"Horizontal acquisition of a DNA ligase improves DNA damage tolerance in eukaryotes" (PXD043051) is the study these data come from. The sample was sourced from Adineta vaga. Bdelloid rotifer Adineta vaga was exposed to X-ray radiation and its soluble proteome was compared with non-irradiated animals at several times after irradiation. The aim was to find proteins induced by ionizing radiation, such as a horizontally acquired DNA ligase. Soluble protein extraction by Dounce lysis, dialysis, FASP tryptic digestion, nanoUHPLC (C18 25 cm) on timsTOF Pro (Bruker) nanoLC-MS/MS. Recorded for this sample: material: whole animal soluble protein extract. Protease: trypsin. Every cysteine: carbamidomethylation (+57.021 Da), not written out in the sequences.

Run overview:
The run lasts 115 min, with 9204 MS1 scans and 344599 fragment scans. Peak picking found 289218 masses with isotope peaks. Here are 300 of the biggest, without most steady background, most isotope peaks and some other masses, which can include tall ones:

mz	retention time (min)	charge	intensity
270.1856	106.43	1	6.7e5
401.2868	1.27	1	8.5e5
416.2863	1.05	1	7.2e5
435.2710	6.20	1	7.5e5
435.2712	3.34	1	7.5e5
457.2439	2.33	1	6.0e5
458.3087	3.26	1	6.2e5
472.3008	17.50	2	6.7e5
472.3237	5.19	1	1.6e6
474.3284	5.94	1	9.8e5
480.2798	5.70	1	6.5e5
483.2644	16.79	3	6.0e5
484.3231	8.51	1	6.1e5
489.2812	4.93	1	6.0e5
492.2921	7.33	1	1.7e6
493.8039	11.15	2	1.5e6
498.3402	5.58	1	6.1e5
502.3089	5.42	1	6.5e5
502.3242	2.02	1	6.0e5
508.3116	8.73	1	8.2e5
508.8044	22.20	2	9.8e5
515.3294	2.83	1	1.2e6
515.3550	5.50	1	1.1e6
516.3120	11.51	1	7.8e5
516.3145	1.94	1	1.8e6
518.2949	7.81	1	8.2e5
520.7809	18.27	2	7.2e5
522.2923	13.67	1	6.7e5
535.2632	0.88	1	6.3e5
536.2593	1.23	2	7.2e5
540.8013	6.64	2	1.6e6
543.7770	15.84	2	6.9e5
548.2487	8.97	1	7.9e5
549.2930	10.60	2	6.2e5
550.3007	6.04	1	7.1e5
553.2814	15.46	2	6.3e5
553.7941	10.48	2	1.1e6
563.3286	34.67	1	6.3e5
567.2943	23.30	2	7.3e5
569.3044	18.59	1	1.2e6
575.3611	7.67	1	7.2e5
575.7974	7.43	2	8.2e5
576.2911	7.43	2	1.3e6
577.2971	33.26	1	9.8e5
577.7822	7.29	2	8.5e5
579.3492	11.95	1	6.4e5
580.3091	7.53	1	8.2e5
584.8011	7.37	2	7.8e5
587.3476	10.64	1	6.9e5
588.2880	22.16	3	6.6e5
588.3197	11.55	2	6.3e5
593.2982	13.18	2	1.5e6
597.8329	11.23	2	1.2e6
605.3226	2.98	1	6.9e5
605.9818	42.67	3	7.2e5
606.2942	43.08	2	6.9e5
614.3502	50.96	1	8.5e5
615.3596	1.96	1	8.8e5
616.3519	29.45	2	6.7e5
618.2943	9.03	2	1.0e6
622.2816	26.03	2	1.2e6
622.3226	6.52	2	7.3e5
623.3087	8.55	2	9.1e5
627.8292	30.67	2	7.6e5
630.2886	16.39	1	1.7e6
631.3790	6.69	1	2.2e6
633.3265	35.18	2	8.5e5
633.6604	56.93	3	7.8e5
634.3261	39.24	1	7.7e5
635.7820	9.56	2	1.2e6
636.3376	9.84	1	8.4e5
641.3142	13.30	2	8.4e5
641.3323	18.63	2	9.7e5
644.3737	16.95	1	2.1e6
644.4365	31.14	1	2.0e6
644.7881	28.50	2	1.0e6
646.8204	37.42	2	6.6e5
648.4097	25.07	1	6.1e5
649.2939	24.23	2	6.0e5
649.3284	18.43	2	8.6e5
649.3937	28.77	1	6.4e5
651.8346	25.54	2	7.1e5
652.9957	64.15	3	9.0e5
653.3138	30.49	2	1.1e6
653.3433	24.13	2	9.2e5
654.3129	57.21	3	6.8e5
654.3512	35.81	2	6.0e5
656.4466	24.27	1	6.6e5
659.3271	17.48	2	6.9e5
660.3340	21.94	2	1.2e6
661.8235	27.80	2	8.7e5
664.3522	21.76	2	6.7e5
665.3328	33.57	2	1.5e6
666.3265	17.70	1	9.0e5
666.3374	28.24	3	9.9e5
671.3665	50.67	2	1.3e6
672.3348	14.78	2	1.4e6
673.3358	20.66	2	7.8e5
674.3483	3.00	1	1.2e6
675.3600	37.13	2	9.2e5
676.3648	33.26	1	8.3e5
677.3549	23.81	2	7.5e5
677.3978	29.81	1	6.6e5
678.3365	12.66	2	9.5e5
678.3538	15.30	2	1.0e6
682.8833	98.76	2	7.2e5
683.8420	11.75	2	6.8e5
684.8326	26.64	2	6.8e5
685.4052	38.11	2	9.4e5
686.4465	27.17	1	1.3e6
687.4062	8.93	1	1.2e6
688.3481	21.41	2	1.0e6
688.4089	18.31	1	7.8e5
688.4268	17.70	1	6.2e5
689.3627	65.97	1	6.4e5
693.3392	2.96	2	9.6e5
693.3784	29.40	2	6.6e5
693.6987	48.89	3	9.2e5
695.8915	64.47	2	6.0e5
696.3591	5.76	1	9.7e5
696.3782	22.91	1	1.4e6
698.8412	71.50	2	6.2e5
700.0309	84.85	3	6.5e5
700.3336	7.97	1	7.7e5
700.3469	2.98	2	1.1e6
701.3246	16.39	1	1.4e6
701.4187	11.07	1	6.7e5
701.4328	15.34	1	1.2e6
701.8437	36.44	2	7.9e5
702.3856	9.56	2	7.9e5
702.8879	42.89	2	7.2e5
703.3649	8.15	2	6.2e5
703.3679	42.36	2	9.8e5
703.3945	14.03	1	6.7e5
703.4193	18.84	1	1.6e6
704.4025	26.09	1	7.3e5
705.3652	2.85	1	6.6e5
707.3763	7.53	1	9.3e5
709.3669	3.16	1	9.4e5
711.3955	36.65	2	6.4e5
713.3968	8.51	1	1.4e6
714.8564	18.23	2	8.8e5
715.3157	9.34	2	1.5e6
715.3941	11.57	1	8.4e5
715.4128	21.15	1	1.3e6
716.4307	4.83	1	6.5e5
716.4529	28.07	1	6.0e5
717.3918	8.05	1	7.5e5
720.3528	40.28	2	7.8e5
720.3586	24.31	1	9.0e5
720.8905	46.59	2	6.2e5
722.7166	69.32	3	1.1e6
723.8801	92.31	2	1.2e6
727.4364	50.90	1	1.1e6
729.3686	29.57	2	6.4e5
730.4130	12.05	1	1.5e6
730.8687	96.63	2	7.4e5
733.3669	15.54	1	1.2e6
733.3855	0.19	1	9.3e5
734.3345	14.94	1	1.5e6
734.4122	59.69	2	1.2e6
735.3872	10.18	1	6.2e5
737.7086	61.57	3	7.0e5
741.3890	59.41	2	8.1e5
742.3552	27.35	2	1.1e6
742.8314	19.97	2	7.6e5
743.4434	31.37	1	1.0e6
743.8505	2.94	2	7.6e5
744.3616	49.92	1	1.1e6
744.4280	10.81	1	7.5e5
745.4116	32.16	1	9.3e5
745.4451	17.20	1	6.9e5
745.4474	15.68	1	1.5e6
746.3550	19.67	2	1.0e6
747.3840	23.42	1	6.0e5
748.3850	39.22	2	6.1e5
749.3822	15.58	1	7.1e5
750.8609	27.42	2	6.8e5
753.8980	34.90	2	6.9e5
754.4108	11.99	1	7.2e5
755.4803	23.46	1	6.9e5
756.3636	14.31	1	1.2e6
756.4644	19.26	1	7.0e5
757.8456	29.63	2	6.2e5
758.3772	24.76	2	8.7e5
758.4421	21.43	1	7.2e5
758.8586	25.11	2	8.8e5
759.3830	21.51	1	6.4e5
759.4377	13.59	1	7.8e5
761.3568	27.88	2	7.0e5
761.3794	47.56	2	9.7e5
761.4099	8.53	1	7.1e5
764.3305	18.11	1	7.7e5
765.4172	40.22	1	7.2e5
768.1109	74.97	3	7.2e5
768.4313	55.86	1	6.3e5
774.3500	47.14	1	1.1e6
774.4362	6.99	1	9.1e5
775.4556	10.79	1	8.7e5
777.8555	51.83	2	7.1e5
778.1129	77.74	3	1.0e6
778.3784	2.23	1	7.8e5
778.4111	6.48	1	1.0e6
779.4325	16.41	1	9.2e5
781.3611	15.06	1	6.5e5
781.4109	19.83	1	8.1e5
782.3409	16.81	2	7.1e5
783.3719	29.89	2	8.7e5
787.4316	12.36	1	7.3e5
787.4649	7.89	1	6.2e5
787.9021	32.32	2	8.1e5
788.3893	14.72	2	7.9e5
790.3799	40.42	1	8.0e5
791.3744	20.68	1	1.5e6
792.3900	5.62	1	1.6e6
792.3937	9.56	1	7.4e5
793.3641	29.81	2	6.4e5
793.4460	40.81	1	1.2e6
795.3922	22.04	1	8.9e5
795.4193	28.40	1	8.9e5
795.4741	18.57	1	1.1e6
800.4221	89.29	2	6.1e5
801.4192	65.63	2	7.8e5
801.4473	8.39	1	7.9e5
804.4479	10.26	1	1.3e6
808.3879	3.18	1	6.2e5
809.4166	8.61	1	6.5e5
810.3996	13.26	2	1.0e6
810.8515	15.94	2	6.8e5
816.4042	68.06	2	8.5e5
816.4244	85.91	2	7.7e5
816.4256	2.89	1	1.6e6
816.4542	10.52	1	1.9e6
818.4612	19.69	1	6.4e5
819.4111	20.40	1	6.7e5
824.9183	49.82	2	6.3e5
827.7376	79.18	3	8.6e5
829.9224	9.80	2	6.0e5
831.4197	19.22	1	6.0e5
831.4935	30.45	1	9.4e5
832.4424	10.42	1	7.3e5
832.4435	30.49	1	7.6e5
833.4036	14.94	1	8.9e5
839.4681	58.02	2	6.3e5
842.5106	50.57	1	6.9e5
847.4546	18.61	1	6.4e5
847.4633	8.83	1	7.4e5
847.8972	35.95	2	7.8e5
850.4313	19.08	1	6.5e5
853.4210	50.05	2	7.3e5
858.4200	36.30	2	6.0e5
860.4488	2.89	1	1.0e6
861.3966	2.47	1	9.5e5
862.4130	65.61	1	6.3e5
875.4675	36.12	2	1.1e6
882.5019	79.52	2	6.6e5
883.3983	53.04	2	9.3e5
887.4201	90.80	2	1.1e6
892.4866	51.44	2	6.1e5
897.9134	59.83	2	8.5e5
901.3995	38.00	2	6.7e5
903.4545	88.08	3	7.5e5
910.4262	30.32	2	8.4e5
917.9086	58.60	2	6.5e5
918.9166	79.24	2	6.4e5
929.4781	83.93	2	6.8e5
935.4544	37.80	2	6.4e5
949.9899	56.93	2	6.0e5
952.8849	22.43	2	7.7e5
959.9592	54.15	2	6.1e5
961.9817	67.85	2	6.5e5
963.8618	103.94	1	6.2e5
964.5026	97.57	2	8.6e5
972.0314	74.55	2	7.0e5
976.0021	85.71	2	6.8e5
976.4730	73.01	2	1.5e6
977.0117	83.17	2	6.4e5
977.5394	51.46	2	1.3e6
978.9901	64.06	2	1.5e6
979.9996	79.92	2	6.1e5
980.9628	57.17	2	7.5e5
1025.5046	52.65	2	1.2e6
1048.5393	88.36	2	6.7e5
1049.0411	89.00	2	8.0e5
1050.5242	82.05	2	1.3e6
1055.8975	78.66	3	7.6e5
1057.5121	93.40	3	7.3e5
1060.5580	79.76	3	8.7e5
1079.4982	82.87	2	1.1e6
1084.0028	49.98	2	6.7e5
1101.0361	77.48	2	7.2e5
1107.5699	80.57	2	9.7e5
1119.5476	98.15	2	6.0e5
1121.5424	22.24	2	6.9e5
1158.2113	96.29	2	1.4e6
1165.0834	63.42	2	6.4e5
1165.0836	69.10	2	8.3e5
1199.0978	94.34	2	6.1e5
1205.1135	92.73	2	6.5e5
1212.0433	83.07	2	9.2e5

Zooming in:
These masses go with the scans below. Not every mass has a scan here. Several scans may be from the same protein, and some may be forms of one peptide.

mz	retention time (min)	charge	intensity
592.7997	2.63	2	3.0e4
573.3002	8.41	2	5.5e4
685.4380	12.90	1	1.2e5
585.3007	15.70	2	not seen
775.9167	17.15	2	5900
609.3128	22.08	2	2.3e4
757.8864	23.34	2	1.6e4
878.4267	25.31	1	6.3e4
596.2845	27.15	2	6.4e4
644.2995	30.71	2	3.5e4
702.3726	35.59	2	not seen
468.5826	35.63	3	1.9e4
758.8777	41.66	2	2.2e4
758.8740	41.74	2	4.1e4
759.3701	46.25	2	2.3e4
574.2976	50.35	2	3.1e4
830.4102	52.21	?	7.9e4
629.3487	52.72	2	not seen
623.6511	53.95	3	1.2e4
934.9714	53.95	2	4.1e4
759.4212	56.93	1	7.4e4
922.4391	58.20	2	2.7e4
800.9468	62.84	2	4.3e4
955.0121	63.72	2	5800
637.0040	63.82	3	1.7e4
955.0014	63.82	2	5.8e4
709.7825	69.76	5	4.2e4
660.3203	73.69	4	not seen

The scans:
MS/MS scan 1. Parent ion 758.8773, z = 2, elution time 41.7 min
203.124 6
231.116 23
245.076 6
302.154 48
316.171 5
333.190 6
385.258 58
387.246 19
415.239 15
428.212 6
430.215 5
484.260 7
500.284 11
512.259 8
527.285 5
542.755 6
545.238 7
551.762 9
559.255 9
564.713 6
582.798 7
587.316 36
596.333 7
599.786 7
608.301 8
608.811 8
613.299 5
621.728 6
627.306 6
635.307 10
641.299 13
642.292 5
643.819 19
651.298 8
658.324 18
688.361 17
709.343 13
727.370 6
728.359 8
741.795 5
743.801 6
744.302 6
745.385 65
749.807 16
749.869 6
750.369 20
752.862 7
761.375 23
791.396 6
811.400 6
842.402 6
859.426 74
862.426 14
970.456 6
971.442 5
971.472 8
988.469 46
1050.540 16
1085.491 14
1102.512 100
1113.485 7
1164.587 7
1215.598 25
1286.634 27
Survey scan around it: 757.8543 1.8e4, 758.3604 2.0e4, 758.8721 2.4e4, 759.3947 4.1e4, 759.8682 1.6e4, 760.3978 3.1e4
What each peak is:
y10	1102.512
y8	859.426
y7	745.385
y3	385.258
b3	302.154
y9	988.469
y5	587.316
y12	1286.634
y11	1215.598
b2	231.116
precursor-17^2	750.369
y12^2	643.819
a4	387.246
b6	658.324
y6	688.361
b4	415.239
y10-17	1085.491
y13^2	709.343
b6-17	641.299
y4	500.284
y12-17^2	635.307
y10^2	551.762
b5-17	512.259
y7-17	728.359
y11^2	608.301
y11-17^2	599.786
y9-18	970.456
a2	203.124
y7-18	727.370
precursor-18^2	749.869
y8-17	842.402
y10-18^2	542.755
internal-AINE	428.212
internal-MAI	316.171
y8^2	430.215
y9-17	971.442
Match: VMAINENGTSDPLR (0.99)

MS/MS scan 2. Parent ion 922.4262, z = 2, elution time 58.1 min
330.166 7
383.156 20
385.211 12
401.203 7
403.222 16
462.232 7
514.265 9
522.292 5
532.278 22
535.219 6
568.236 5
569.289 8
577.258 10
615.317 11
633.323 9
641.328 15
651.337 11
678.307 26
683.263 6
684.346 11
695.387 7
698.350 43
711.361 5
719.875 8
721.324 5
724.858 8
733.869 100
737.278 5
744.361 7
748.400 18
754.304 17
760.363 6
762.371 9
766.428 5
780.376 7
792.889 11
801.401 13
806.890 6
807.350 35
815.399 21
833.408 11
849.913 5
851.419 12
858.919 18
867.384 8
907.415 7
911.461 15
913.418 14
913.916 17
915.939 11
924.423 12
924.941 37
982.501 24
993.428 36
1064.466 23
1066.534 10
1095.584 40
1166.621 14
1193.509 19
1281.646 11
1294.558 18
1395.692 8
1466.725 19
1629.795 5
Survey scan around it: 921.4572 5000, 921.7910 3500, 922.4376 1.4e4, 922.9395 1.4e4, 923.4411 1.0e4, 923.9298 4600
What each peak is:
y8	993.428
y7	807.350
y6	678.307
y9	1064.466
b5-18	532.278
y10	1193.509
y11	1294.558
precursor-17^2	913.916
b4	403.222
precursor-18^2	913.418
b4-18	385.211
b8	851.419
b8-18	833.408
b6	651.337
y5	577.258
b7-18	762.371
b6-18	633.323
b7	780.376
y4	462.232
y12^2	721.324
Match: STLTFTEAWETDNNSK (0.99)

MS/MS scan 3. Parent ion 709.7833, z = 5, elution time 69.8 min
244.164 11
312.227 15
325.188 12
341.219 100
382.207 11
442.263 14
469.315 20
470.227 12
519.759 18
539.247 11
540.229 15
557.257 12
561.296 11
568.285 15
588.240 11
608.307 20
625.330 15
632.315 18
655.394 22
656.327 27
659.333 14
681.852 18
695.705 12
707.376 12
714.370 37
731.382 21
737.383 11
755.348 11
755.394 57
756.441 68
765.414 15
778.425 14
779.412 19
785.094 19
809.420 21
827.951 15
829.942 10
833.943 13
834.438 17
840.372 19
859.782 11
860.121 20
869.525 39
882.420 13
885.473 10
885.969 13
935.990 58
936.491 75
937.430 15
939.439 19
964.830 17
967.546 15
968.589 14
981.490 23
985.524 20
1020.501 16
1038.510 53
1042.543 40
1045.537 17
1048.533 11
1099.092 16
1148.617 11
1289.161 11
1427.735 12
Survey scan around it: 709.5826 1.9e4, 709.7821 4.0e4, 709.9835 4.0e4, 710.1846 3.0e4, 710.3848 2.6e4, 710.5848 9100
What each peak is:
y3	341.219
y6	756.441
y7	869.525
y12^2	714.370
y5	655.394
y4	469.315
y23^3	860.121
y28^3	1045.537
b3	312.227
b9	967.546
b15-18^2	765.414
y8	968.589
y13^2	778.425
internal-VVDK	442.263
y12	1427.735
b24^3	859.782
b24^2	1289.161
y2	244.164
Match: VIVVDKPDTP(ox)EGPLAISEIKPDSCVLTWKPPK (0.20) or VIVVDKPDTPEGP(ox)LAISEIKPDSCVLTWKPPK (0.15) or something else (0.65)
The site of the modification is ambiguous.

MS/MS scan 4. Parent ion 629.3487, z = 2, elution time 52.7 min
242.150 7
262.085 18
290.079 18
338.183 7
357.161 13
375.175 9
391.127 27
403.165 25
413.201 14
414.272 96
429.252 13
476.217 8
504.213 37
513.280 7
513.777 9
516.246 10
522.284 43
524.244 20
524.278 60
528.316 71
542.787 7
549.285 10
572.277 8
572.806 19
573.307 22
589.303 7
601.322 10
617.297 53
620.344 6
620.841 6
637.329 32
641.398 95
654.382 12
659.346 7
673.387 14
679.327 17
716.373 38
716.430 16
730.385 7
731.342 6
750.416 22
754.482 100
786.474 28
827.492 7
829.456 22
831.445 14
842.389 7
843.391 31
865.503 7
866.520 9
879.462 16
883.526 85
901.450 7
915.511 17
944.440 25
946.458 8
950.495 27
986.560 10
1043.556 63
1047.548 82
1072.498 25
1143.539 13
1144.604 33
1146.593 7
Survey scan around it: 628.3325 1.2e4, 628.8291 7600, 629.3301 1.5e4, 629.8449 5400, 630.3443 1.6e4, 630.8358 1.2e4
What each peak is:
y7	754.482
y4	414.272
y6	641.398
y8	883.526
y5	528.316
y9	1043.556
b5	617.297
y9^2	522.284
b4	504.213
y10	1144.604
internal-TCE	391.127
internal-CEI	403.165
y10^2+i	573.307
y10^2	572.806
internal-CE	290.079
internal-TC	262.085
b3-18	357.161
internal-CEII	516.246
y9-18^2+i	513.777
a4	476.217
y9-18^2	513.280
a5	589.303
b6	730.385
precursor-18^2	620.344
precursor-17^2	620.841
Match: ITCEIINPLGK (0.99)

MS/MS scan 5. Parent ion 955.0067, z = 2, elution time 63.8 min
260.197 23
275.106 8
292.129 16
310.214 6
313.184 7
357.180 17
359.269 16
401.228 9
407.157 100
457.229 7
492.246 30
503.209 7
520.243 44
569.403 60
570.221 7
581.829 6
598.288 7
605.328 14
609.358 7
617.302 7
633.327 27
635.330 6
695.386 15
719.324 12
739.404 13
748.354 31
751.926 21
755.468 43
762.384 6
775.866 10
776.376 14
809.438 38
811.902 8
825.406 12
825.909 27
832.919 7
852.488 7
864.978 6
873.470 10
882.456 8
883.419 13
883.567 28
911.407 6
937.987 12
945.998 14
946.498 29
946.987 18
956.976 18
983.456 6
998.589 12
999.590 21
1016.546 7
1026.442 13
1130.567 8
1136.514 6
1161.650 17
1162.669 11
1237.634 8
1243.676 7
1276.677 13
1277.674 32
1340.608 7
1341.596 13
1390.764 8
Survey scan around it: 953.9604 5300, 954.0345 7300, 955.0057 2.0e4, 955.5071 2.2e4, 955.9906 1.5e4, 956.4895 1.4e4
What each peak is:
b3	407.157
y5	569.403
y7	755.468
y14^2	809.438
b6	748.354
precursor-17^2	946.498
y8	883.567
y2	260.197
y13^2	751.926
y10	1161.650
y3	359.269
b2	292.129
precursor-18^2	945.998
b8	1026.442
a7	883.419
b12^2	719.324
y9	998.589
b14^2	825.406
b13^2	775.866
y15^2	873.470
b2-17	275.106
b11	1340.608
internal-DVLE	457.229
b9-18	1136.514
b7	911.407
internal-PIV	310.214
Match: YQDVLEYDKGEPIVIK (0.95)

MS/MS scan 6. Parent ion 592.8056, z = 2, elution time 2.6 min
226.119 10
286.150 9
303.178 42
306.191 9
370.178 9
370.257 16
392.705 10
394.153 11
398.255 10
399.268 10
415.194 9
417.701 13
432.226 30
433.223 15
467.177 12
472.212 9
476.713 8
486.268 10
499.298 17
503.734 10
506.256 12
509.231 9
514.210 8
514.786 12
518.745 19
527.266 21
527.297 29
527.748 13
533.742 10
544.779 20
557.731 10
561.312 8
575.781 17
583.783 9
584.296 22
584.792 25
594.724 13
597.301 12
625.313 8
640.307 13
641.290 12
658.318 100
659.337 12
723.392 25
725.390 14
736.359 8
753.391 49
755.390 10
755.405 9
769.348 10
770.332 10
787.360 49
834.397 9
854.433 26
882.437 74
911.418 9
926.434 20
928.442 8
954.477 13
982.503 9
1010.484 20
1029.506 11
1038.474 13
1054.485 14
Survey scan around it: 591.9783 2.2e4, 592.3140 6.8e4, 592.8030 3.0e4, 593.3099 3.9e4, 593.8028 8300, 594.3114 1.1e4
What each peak is:
y5	658.318
b7	882.437
b6	753.391
y6	787.360
y2	303.178
y3	432.226
b4	527.297
precursor-17^2	584.296
y8-18^2	527.266
b8	1010.484
y7-17	926.434
a4	499.298
a3	370.257
y8-17	1054.485
y8-17^2	527.748
y5-18	640.307
y5-17	641.290
b3	398.255
y6-17	770.332
y6-18	769.348
y2-17	286.150
a8	982.503
y3-17	415.194
b6-17	736.359
Match: LQREPEEQR (0.99)

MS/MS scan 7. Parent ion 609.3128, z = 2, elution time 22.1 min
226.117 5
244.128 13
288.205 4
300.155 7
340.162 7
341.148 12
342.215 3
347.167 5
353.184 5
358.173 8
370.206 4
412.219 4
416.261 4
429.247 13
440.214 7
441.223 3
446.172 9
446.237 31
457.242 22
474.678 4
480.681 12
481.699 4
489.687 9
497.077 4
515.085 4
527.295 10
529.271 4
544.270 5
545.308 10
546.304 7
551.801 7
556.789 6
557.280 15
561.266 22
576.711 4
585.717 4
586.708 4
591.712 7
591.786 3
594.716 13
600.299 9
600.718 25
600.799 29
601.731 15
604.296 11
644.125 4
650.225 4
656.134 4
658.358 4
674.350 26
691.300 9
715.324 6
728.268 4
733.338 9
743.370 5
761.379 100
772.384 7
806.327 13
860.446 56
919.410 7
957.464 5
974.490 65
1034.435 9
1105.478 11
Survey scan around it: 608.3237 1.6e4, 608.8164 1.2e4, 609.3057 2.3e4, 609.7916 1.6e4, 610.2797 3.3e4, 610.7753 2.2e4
What each peak is:
y7	761.379
y9	974.490
y8	860.446
y4	446.237
precursor-17^2	600.799
y6	674.350
y5	561.266
b4	457.242
b2	244.128
a4	429.247
b3-17	341.148
precursor-18^2	600.299
b3	358.173
b3-18	340.162
y10^2	551.801
b7	772.384
b4-17	440.214
y7-18	743.370
y9-17	957.464
b5	544.270
b2-18	226.117
y3	347.167
internal-KNV	342.215
Match: DKNVSIDVGS(fo)R (0.85) or something else (0.15)

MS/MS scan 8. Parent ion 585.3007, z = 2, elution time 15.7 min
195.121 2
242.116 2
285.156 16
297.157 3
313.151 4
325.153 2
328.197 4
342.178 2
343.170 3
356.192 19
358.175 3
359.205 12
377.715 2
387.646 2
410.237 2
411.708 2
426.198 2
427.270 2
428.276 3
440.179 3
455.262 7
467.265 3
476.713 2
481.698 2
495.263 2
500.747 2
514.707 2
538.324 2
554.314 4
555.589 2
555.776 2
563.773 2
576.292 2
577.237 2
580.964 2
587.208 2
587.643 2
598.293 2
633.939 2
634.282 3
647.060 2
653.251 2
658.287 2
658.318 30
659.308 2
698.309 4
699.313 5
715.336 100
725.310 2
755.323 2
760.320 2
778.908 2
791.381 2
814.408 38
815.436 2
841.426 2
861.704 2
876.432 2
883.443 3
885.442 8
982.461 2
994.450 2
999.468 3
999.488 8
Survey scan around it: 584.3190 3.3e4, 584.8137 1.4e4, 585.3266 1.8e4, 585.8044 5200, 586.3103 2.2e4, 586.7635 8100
What each peak is:
y7	715.336
y8	814.408
y6	658.318
b4	356.192
b3	285.156
y3	359.205
y9	885.442
y10	999.488
b5	455.262
a4	328.197
y7-17	698.309
y7^2	358.175
y3-17	342.178
a5	427.270
b6-17	495.263
y10-17	982.461
internal-GPS	242.116
precursor-18^2	576.292
Match: AVNAVGPSDPSR (0.99)

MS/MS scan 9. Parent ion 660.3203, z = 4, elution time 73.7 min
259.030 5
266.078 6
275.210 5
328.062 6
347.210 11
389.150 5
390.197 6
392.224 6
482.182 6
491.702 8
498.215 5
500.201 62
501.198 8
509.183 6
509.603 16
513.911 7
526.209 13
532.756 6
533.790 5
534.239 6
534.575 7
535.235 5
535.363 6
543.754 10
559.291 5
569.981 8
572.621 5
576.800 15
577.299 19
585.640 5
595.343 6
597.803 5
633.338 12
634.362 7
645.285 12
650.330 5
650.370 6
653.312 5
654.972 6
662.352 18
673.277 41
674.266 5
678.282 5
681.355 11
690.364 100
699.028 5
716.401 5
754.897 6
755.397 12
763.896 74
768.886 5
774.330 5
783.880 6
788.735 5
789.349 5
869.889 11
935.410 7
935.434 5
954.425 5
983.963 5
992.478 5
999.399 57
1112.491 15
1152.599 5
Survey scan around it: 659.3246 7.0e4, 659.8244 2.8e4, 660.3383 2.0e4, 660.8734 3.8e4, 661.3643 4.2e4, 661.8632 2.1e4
What each peak is: -
Match: none found

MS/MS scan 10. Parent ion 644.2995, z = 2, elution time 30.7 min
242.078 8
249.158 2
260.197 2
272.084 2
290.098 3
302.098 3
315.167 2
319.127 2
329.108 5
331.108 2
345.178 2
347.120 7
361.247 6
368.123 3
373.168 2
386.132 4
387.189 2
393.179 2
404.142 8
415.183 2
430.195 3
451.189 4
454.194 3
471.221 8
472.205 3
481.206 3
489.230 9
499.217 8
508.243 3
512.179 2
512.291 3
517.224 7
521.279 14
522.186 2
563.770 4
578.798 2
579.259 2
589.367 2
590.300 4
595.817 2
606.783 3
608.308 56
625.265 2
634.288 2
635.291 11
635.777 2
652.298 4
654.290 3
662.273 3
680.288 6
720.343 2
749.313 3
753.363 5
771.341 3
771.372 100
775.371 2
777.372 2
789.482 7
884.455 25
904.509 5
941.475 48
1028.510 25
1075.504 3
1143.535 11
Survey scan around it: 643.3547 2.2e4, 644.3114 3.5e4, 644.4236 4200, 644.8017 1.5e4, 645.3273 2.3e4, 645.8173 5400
What each peak is:
y6	771.372
y5	608.308
y8	941.475
y7	884.455
y9	1028.510
y4	521.279
precursor-18^2	635.291
y10	1143.535
a6	489.230
b5	404.142
b6-18	499.217
b3-18	242.078
b6	517.224
b4	347.120
y3	361.247
b7	680.288
y6-18	753.363
b4-18	329.108
b5-18	386.132
y5-18	590.300
a7	652.298
internal-SDS	290.098
y11-18^2	606.783
b7-18	662.273
b8-18	749.313
internal-YSCT	512.179
a4	319.127
y2	260.197
Match: GSDSGLYSCTLK (0.99)

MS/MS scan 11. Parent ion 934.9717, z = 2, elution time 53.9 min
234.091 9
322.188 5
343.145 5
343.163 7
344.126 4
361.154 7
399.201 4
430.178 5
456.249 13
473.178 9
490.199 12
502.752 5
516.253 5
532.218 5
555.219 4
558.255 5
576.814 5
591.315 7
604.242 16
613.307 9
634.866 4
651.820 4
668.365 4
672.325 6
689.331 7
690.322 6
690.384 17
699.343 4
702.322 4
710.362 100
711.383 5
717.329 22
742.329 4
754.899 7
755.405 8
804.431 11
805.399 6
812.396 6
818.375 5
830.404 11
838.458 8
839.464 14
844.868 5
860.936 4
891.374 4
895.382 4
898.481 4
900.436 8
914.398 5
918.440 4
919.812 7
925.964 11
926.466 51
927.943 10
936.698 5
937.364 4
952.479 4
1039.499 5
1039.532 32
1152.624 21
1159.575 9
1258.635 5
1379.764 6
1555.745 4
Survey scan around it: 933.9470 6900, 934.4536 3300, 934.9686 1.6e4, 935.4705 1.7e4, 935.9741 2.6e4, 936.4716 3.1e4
What each peak is: -
Match: unknown

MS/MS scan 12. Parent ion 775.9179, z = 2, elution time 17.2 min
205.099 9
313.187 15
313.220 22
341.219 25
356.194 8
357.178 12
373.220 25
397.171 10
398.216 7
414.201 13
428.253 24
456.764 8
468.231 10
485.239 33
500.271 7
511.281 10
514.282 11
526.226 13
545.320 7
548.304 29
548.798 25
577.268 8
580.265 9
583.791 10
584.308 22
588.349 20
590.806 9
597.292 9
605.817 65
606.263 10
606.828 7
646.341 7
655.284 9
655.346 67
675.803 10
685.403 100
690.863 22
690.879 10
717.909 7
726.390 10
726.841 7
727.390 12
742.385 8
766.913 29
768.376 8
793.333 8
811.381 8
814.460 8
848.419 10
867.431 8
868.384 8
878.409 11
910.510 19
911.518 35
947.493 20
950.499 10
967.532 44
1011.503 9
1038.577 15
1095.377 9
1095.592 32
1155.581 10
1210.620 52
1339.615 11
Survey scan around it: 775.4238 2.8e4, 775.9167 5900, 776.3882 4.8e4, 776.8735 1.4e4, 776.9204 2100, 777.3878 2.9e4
What each peak is:
y6	685.403
y14^2	655.346
y13^2	605.817
y13	1210.620
y10	967.532
y12	1095.592
y12^2	548.304
precursor-18^2	766.913
y3	373.220
b4	341.219
b7	584.308
y15^2	690.863
y5	588.349
y9	910.510
y11	1038.577
internal-PSK	313.187
internal-AAVN(deam)	357.178
y16^2	726.390
y11-17^2	511.281
y10-17	950.499
b11-18	848.419
y13-17^2	597.292
y3-17	356.194
y14-18^2	646.341
Match: VAAVN(deam)GAGPGAPSKPTR (0.99)

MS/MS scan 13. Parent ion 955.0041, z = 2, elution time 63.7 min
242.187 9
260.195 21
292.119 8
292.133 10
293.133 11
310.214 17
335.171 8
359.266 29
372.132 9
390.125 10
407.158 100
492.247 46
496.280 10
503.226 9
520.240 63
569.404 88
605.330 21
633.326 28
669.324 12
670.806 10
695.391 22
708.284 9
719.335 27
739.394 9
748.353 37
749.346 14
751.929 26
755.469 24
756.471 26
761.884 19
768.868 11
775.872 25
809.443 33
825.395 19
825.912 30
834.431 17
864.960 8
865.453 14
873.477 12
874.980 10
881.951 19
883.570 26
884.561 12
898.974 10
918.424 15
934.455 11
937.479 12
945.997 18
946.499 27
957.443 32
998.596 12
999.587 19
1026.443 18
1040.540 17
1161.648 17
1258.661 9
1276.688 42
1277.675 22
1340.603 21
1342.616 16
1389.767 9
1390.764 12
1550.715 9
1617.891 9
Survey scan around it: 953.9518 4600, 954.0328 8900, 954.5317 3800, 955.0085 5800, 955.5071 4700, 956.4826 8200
Same precursor as scan 5 and at about the same time. Recurring here: that scan's y5, y7, y8, y9, y10, y13^2, y14^2 and y15^2.
What each peak is:
b3	407.158
y5	569.404
b6	748.353
y14^2	809.443
y3	359.266
b12^2	719.335
precursor-17^2	946.499
y8	883.570
y13^2	751.929
b13^2	775.872
y7	755.469
b11	1340.603
y2	260.195
b15^2	881.951
b8	1026.443
precursor-18^2	945.997
internal-PIV	310.214
y10	1161.648
y9	998.596
y15^2	873.477
b3-17	390.125
b2	292.133
b11^2	670.806
y14	1617.891
y2-18	242.187
y15-17^2	864.960
Match: YQDVLEYDKGEPIVIK (0.60) or YQDLVEYDKGEPIVIK (0.35)
The order of two neighbouring residues is in doubt.

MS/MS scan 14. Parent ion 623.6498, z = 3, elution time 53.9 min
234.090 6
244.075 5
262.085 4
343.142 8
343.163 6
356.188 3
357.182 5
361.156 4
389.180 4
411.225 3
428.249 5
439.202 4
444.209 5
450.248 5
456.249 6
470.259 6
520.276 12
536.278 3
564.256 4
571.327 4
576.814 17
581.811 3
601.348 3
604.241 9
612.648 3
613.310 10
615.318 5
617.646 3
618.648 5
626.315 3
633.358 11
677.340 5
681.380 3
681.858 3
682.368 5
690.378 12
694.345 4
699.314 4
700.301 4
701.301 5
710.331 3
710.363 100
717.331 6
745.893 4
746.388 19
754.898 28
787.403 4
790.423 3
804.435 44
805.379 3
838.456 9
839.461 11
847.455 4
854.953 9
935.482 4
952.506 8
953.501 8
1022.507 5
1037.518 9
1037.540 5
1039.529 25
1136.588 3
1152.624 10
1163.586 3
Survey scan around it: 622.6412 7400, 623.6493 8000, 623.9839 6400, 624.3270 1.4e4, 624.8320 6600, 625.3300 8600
What each peak is: -
Match: unidentified

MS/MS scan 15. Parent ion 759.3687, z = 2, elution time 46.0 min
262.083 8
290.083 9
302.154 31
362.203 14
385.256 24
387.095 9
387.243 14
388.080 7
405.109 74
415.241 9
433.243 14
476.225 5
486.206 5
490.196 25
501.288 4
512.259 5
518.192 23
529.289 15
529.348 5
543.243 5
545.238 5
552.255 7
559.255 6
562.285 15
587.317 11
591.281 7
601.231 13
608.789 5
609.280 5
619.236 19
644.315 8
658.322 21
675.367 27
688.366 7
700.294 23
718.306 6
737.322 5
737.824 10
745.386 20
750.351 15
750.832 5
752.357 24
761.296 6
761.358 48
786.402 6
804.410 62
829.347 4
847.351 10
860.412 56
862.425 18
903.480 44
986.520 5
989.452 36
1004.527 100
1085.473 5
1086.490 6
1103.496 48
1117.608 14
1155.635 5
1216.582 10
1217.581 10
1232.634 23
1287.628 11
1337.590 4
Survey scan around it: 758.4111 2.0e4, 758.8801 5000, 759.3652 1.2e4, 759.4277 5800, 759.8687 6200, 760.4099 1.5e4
Compared with scan 1, this peptide measures about 0.98 Da heavier. Recurring here: that scan's b3, b4, b6, y3, y5, y6 and y7. Shifted by that mass, divided by the ion's charge: that scan's y8 to 860.412, y9 to 989.452, y10 to 1103.496, y10^2 to 552.255, y11 to 1216.582.
What each peak is:
y8	860.412
y10	1103.496
y9	989.452
b3	302.154
y3	385.256
b6	658.322
y7	745.386
b5	529.289
a4	387.243
y12	1287.628
y5	587.317
y11+i	1217.581
y11	1216.582
b4	415.241
y12^2	644.315
y10^2	552.255
y6	688.366
b5-17	512.259
y10-18^2	543.243
y11^2	608.789
a5	501.288
Match: VMAINEN(deam)GTSDPLR (0.99)

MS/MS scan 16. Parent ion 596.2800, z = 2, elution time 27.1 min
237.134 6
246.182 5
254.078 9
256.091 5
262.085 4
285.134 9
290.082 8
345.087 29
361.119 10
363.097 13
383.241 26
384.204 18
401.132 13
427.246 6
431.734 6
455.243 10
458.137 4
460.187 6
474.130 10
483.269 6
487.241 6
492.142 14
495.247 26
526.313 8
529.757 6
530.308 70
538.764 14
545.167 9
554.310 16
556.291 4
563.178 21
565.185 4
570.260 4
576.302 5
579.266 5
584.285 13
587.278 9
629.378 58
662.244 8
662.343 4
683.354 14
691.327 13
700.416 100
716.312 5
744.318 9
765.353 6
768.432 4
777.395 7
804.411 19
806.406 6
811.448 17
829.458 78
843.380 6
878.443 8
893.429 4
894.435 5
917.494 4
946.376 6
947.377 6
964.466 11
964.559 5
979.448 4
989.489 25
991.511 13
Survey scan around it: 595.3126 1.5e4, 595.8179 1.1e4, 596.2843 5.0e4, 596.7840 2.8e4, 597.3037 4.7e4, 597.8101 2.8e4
What each peak is:
y6	700.416
y7	829.458
y4	530.308
y5	629.378
b3-18	345.087
y8^2	495.247
y3	383.241
y8	989.489
b5	563.178
internal-VFH	384.204
y7-18	811.448
y9^2	538.764
b4	492.142
b3	363.097
b4-18	474.130
internal-AVFH	455.243
internal-CEA	361.119
internal-FH	285.134
precursor-18^2	587.278
b5-18	545.167
b6	662.244
internal-CE	290.082
internal-VFHV	483.269
internal-CEAV	460.187
internal-HV	237.134
y9-18^2	529.757
b8+i	947.377
b8	946.376
y2	246.182
internal-CE-28	262.085
Match: DSCEAVFHVK (0.99)

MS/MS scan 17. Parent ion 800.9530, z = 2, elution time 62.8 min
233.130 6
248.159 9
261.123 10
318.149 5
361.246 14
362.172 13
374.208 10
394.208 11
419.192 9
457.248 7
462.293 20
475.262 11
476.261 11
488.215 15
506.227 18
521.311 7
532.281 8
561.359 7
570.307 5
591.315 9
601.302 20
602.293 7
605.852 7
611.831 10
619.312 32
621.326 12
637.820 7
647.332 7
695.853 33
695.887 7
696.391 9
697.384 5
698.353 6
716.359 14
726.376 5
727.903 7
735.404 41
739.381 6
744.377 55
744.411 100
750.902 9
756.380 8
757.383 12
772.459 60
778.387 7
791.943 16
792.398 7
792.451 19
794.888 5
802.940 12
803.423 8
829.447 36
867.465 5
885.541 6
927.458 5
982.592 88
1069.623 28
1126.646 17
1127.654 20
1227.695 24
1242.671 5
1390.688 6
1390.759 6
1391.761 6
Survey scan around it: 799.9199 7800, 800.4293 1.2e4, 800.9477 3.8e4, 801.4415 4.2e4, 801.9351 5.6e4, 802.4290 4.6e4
What each peak is:
y14^2	744.411
y9	982.592
y7	772.459
y14-18^2	735.404
b8	829.447
b6	619.312
y10	1069.623
y12	1227.695
y4	462.293
b6-18	601.302
y11+i	1127.654
precursor-17^2	792.451
internal-PYTGS	506.227
y11	1126.646
precursor-18^2	791.943
y3	361.246
b7	716.359
internal-PYT	362.172
b4	475.262
b3	374.208
internal-PY	261.123
y2	248.159
y13^2+i	696.391
a6	591.315
internal-PYTG	419.192
b5	532.281
y13^2	695.887
internal-PLPNV	521.311
b4-18	457.248
y5	561.359
y8	885.541
y13+i	1391.761
internal-PY-28	233.130
b7-18	698.353
y13	1390.759
Match: IPYTGSPLPNVTLTK (0.99)

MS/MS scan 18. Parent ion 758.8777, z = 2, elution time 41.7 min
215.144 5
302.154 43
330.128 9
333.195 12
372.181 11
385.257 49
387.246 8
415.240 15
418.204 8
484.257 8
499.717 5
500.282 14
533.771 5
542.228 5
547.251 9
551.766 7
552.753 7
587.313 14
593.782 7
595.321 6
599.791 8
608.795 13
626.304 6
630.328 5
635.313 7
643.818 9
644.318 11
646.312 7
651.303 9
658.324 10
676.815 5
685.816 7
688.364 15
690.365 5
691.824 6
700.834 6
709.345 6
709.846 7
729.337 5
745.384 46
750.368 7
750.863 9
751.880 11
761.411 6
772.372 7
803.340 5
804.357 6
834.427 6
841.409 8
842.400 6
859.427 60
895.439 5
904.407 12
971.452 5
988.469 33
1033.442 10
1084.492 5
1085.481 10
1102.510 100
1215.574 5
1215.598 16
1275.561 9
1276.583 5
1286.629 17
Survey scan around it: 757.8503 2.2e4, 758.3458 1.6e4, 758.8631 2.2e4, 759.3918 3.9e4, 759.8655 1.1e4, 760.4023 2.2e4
Same precursor as scan 1 and at about the same time. The peaks in common include that scan's y8, y9, y10, y10^2, y11, y12, y12^2 and y13^2.
What each peak is:
y10	1102.510
y8	859.427
y3	385.257
y7	745.384
b3	302.154
y9	988.469
y12	1286.629
y11	1215.598
b4	415.240
y6	688.364
y5	587.313
y4	500.282
y12^2+i	644.318
b6	658.324
y10-17	1085.481
y12^2	643.818
precursor-17^2+i	750.863
a4	387.246
y11-17^2	599.791
y8-18	841.409
y13^2+i	709.846
precursor-17^2	750.368
y10^2	551.766
y12-17^2	635.313
b7	772.372
y8-17	842.400
y13-17^2	700.834
y13^2	709.345
a6	630.328
y9-17	971.452
y10-18	1084.492
Match: VMAINENGTSDPLR (0.99)
Another precursor seems to contribute: IEELEEEVENER/2 at m/z 759.35, with y3 418.204, y4 547.251, y5 646.312, y7 904.407, y8 1033.442

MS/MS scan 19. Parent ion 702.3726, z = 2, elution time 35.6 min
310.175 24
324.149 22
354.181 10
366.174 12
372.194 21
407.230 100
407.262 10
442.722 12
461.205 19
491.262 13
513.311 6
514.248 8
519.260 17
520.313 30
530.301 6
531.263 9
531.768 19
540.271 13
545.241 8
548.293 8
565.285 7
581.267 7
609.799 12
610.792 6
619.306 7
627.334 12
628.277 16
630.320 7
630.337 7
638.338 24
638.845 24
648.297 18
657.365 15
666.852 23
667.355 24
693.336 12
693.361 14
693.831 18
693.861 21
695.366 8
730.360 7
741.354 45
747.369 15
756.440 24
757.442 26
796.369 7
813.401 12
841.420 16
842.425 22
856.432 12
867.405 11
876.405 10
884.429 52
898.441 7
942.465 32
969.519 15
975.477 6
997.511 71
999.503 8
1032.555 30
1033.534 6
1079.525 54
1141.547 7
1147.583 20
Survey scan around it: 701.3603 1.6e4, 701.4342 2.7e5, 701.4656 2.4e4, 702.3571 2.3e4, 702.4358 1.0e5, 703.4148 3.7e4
What each peak is:
y3	407.230
b9	997.511
b8	884.429
y8	1032.555
y4	520.313
y2	310.175
y10^2+i	638.845
y10^2	638.338
y11^2+i	667.355
y6	756.440
y11^2	666.852
b4	372.194
precursor-17^2	693.861
y9	1147.583
b6	648.297
b5	519.260
a9	969.519
y5	657.365
b7	747.369
precursor-18^2	693.361
a5	491.262
a8	856.432
b8^2	442.722
b8-17	867.405
b4-18	354.181
y9-18^2	565.285
Match: AGKDFEVHIPYK (0.99)

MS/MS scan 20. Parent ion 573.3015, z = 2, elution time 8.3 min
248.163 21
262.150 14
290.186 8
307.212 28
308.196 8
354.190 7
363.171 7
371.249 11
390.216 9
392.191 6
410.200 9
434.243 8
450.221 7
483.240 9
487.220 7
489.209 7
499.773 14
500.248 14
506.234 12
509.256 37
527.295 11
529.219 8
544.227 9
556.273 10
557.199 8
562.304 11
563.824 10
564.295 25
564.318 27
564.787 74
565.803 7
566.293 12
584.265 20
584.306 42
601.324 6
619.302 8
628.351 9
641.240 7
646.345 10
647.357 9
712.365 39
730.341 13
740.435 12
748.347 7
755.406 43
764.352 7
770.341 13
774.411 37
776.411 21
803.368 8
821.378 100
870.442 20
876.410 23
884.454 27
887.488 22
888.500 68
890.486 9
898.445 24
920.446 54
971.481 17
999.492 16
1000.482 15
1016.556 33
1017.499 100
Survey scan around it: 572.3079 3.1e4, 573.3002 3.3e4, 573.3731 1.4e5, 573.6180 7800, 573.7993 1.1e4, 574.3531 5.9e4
What each peak is:
y7	821.378
y9	1017.499
precursor-17^2	564.787
y8	920.446
b6	584.306
b7	712.365
y9^2	509.256
b3-18	307.212
precursor-18^2	564.295
b8	898.445
y2	248.163
b9	999.492
y9-17	1000.482
b9^2	500.248
b6-18	566.293
y4	562.304
y3	434.243
b3-17	308.196
y7-18	803.368
y6	764.352
Match: KPVGSDQWTK (0.99)

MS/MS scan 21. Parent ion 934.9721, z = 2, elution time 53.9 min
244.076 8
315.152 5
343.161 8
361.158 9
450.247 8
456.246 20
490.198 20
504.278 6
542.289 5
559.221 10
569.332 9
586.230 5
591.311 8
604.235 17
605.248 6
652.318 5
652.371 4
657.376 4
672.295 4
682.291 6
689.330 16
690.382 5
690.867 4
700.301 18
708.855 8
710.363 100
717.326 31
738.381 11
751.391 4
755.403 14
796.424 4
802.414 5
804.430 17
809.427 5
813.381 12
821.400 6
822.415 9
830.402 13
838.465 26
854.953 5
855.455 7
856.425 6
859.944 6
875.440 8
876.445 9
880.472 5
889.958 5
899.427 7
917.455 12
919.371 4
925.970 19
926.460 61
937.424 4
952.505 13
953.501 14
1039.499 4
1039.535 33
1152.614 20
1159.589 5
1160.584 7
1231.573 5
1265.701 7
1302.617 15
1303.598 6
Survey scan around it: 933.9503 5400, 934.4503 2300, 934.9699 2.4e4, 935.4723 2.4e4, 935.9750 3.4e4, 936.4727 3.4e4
What each peak is: -
Match: unidentified

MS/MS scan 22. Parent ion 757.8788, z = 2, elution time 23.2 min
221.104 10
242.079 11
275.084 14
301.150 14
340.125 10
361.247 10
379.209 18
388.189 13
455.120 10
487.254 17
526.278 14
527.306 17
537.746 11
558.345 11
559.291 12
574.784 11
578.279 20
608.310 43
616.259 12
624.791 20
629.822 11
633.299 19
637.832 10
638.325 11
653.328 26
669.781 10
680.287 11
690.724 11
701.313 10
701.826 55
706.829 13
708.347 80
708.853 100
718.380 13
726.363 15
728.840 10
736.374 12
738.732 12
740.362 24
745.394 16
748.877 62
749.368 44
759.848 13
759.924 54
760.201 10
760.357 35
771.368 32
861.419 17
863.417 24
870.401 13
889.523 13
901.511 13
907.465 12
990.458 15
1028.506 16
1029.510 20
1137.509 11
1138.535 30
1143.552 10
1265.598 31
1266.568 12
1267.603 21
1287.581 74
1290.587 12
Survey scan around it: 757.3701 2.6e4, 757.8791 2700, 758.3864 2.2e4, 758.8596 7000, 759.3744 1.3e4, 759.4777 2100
Compared with scan 10, the neutral mass is about 227.16 Da heavier. Shared peaks include that scan's y3, y5, y6, y9 and y10. Moved by the same mass: that scan's b7 to 907.465 (b9 here).
What each peak is:
y13^2+i	708.853
y13^2	708.347
y12	1287.581
precursor-18^2	748.877
precursor-17^2	749.368
y5	608.310
y6	771.368
y9+i	1029.510
b5	487.254
y9	1028.506
b9	907.465
b11-17	1137.509
y10	1143.552
y3	361.247
Match: VKGSDSGLYSCTLK (0.99)
Another precursor seems to contribute: LHQFEAHSDYIR/2 at m/z 758.37, with b3 379.209, b4 526.278, y5 653.328, b6 726.363, b7 863.417, y10 1265.598

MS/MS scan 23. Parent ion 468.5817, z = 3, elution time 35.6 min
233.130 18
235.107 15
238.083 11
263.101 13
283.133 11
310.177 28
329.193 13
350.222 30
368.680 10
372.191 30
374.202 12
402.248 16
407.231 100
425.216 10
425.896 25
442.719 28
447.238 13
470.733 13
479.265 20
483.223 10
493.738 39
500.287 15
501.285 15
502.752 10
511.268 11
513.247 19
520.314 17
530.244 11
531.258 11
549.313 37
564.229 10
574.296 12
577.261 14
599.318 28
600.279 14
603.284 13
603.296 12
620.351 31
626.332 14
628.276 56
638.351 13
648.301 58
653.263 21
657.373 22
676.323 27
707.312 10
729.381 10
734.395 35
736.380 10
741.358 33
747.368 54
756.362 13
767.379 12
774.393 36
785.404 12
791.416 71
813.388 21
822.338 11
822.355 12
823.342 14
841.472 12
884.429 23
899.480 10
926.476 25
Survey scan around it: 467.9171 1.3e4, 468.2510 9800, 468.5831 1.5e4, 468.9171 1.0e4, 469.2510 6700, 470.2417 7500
The same neutral mass as scan 19, in a different charge state and at about the same time. The peaks in common include scan 19's b7, b8, b8^2, y2, y3, y4, y5 and y10^2.
What each peak is:
y3	407.231
b6	648.301
b7	747.368
internal-VHI	350.222
b4	372.191
y2	310.177
b8^2	442.719
y10^3	425.896
b8	884.429
y5	657.373
internal-EVHI	479.265
internal-FEVH	513.247
y4	520.314
y5^2	329.193
y10^2	638.351
y9^2	574.296
internal-HIPY	511.268
Match: AGKDFEVHIPYK (0.99)

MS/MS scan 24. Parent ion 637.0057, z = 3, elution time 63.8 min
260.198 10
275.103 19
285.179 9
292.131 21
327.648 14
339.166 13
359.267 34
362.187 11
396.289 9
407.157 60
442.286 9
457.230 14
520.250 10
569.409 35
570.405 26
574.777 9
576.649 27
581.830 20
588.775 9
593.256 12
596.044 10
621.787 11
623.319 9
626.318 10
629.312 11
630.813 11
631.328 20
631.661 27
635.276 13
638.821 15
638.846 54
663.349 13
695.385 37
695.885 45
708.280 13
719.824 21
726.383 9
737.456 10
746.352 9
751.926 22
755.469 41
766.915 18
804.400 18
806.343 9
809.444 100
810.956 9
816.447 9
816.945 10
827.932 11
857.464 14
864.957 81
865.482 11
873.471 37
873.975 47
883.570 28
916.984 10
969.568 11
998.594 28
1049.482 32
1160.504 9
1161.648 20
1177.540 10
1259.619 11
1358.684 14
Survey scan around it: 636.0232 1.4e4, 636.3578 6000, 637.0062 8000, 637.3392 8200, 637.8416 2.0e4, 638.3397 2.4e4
Same neutral mass as scan 5, at another charge and at about the same time. The peaks in common include scan 5's y5, y7, y8, y9, y10, y13^2, y14^2 and y15^2.
What each peak is:
y14^2	809.444
y15-17^2	864.957
b3	407.157
y15^2+i	873.975
y7	755.469
y15^2	873.471
y5	569.409
y3	359.267
y8	883.570
y9	998.594
precursor-17^3+i	631.661
y13^2	751.926
b2	292.131
precursor-17^3	631.328
y10	1161.648
b2-17	275.103
internal-DVLE	457.230
y7-18	737.456
y2	260.198
y8^2	442.286
Match: YQDVLEYDKGEPIVIK (0.98)

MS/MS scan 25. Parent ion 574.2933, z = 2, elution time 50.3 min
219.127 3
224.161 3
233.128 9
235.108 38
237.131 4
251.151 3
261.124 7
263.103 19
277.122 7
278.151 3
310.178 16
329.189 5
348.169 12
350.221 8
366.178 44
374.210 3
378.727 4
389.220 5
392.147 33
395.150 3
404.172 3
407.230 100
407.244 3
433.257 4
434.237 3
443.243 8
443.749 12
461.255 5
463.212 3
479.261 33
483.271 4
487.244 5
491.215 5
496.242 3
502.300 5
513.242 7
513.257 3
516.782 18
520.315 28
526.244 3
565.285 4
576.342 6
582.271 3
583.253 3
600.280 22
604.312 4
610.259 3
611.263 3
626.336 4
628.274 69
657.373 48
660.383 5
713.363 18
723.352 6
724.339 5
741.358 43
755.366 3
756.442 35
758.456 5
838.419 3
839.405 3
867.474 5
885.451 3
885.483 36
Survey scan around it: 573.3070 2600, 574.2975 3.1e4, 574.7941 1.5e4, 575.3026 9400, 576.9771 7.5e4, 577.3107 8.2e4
Compared with scan 23, the neutral mass is about 256.15 Da lighter. The peaks in common include scan 23's y2, y3, y4, y5 and y5^2. Shifted by that mass: that scan's b6 to 392.147 (b3 here), b7 to 491.215 (b4 here), b8 to 628.274 (b5 here).
What each peak is:
y3	407.230
b5	628.274
y5	657.373
internal-EVH	366.178
b6	741.358
a2	235.108
y7	885.483
y6	756.442
b3	392.147
internal-EVHI	479.261
y4	520.315
a5	600.280
b2	263.103
a6	713.363
y8^2	516.782
y2	310.178
internal-EVH-18	348.169
internal-PY-28	233.128
internal-VHI	350.221
y7^2	443.243
internal-PY	261.124
b6-18	723.352
b4	491.215
y7-18	867.474
y3-18	389.220
y5^2	329.189
y4-18	502.300
precursor-18^2	565.285
y6^2	378.727
y7-18^2	434.237
internal-HI	251.151
internal-IPY	374.210
b7	838.419
b5-18	610.259
Match: DFEVHIPYK (0.99)

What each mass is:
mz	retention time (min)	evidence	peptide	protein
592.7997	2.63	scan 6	LQREPEEQR	non-specific serine/threonine protein kinase (A0A813RT56)
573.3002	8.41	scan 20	KPVGSDQWTK	non-specific serine/threonine protein kinase (A0A813RT56)
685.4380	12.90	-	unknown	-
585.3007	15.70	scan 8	AVNAVGPSDPSR	non-specific serine/threonine protein kinase (A0A813RT56)
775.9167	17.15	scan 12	VAAVN(deam)GAGPGAPSKPTR	non-specific serine/threonine protein kinase (A0A813RT56)
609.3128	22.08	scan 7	DKNVSIDVGS(fo)R	non-specific serine/threonine protein kinase (A0A813RT56)
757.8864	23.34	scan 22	VKGSDSGLYSCTLK	non-specific serine/threonine protein kinase (A0A813RT56)
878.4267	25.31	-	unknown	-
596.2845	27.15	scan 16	DSCEAVFHVK	non-specific serine/threonine protein kinase (A0A813RT56)
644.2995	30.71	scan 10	GSDSGLYSCTLK	non-specific serine/threonine protein kinase (A0A813RT56)
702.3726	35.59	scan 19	AGKDFEVHIPYK	non-specific serine/threonine protein kinase (A0A813RT56)
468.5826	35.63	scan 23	AGKDFEVHIPYK	non-specific serine/threonine protein kinase (A0A813RT56)
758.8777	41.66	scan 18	VMAINENGTSDPLR	non-specific serine/threonine protein kinase (A0A813RT56)
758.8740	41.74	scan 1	VMAINENGTSDPLR	non-specific serine/threonine protein kinase (A0A813RT56)
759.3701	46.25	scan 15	VMAINEN(deam)GTSDPLR	non-specific serine/threonine protein kinase (A0A813RT56)
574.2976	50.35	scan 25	DFEVHIPYK	non-specific serine/threonine protein kinase (A0A813RT56)
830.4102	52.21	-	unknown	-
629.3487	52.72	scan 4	ITCEIINPLGK	non-specific serine/threonine protein kinase (A0A813RT56)
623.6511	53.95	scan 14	unknown	-
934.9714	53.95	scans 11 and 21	unknown	-
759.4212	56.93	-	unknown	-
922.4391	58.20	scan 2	STLTFTEAWETDNNSK	non-specific serine/threonine protein kinase (A0A813RT56)
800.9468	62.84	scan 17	IPYTGSPLPNVTLTK	non-specific serine/threonine protein kinase (A0A813RT56)
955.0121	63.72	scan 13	YQDVLEYDKGEPIVIK (uncertain)	non-specific serine/threonine protein kinase (A0A813RT56), if the peptide is right
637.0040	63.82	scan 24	YQDVLEYDKGEPIVIK	non-specific serine/threonine protein kinase (A0A813RT56)
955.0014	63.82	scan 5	YQDVLEYDKGEPIVIK	non-specific serine/threonine protein kinase (A0A813RT56)
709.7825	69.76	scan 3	VIVVDKPDTP(ox)EGPLAISEIKPDSCVLTWKPPK (only a guess)	non-specific serine/threonine protein kinase (A0A813RT56), if the peptide is right
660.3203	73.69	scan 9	unknown	-

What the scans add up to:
- Scans 1, 2, 4, 5, 6, 7, 8, 10, 12, 15, 16, 17, 18, 19, 20, 22, 23, 24 and 25: 15 peptides of non-specific serine/threonine protein kinase (EDS130_LOCUS4074, A0A813RT56, Adineta ricciae). These scans cover residues 1912-1928, 2015-2026, 2055-2066, 2403-2416, 2675-2684, 2796-2832, 2837-2845, 3004-3017, 3235-3265 and 3273-3283 of its 3903 residues. Scans 3 and 13 may belong here too.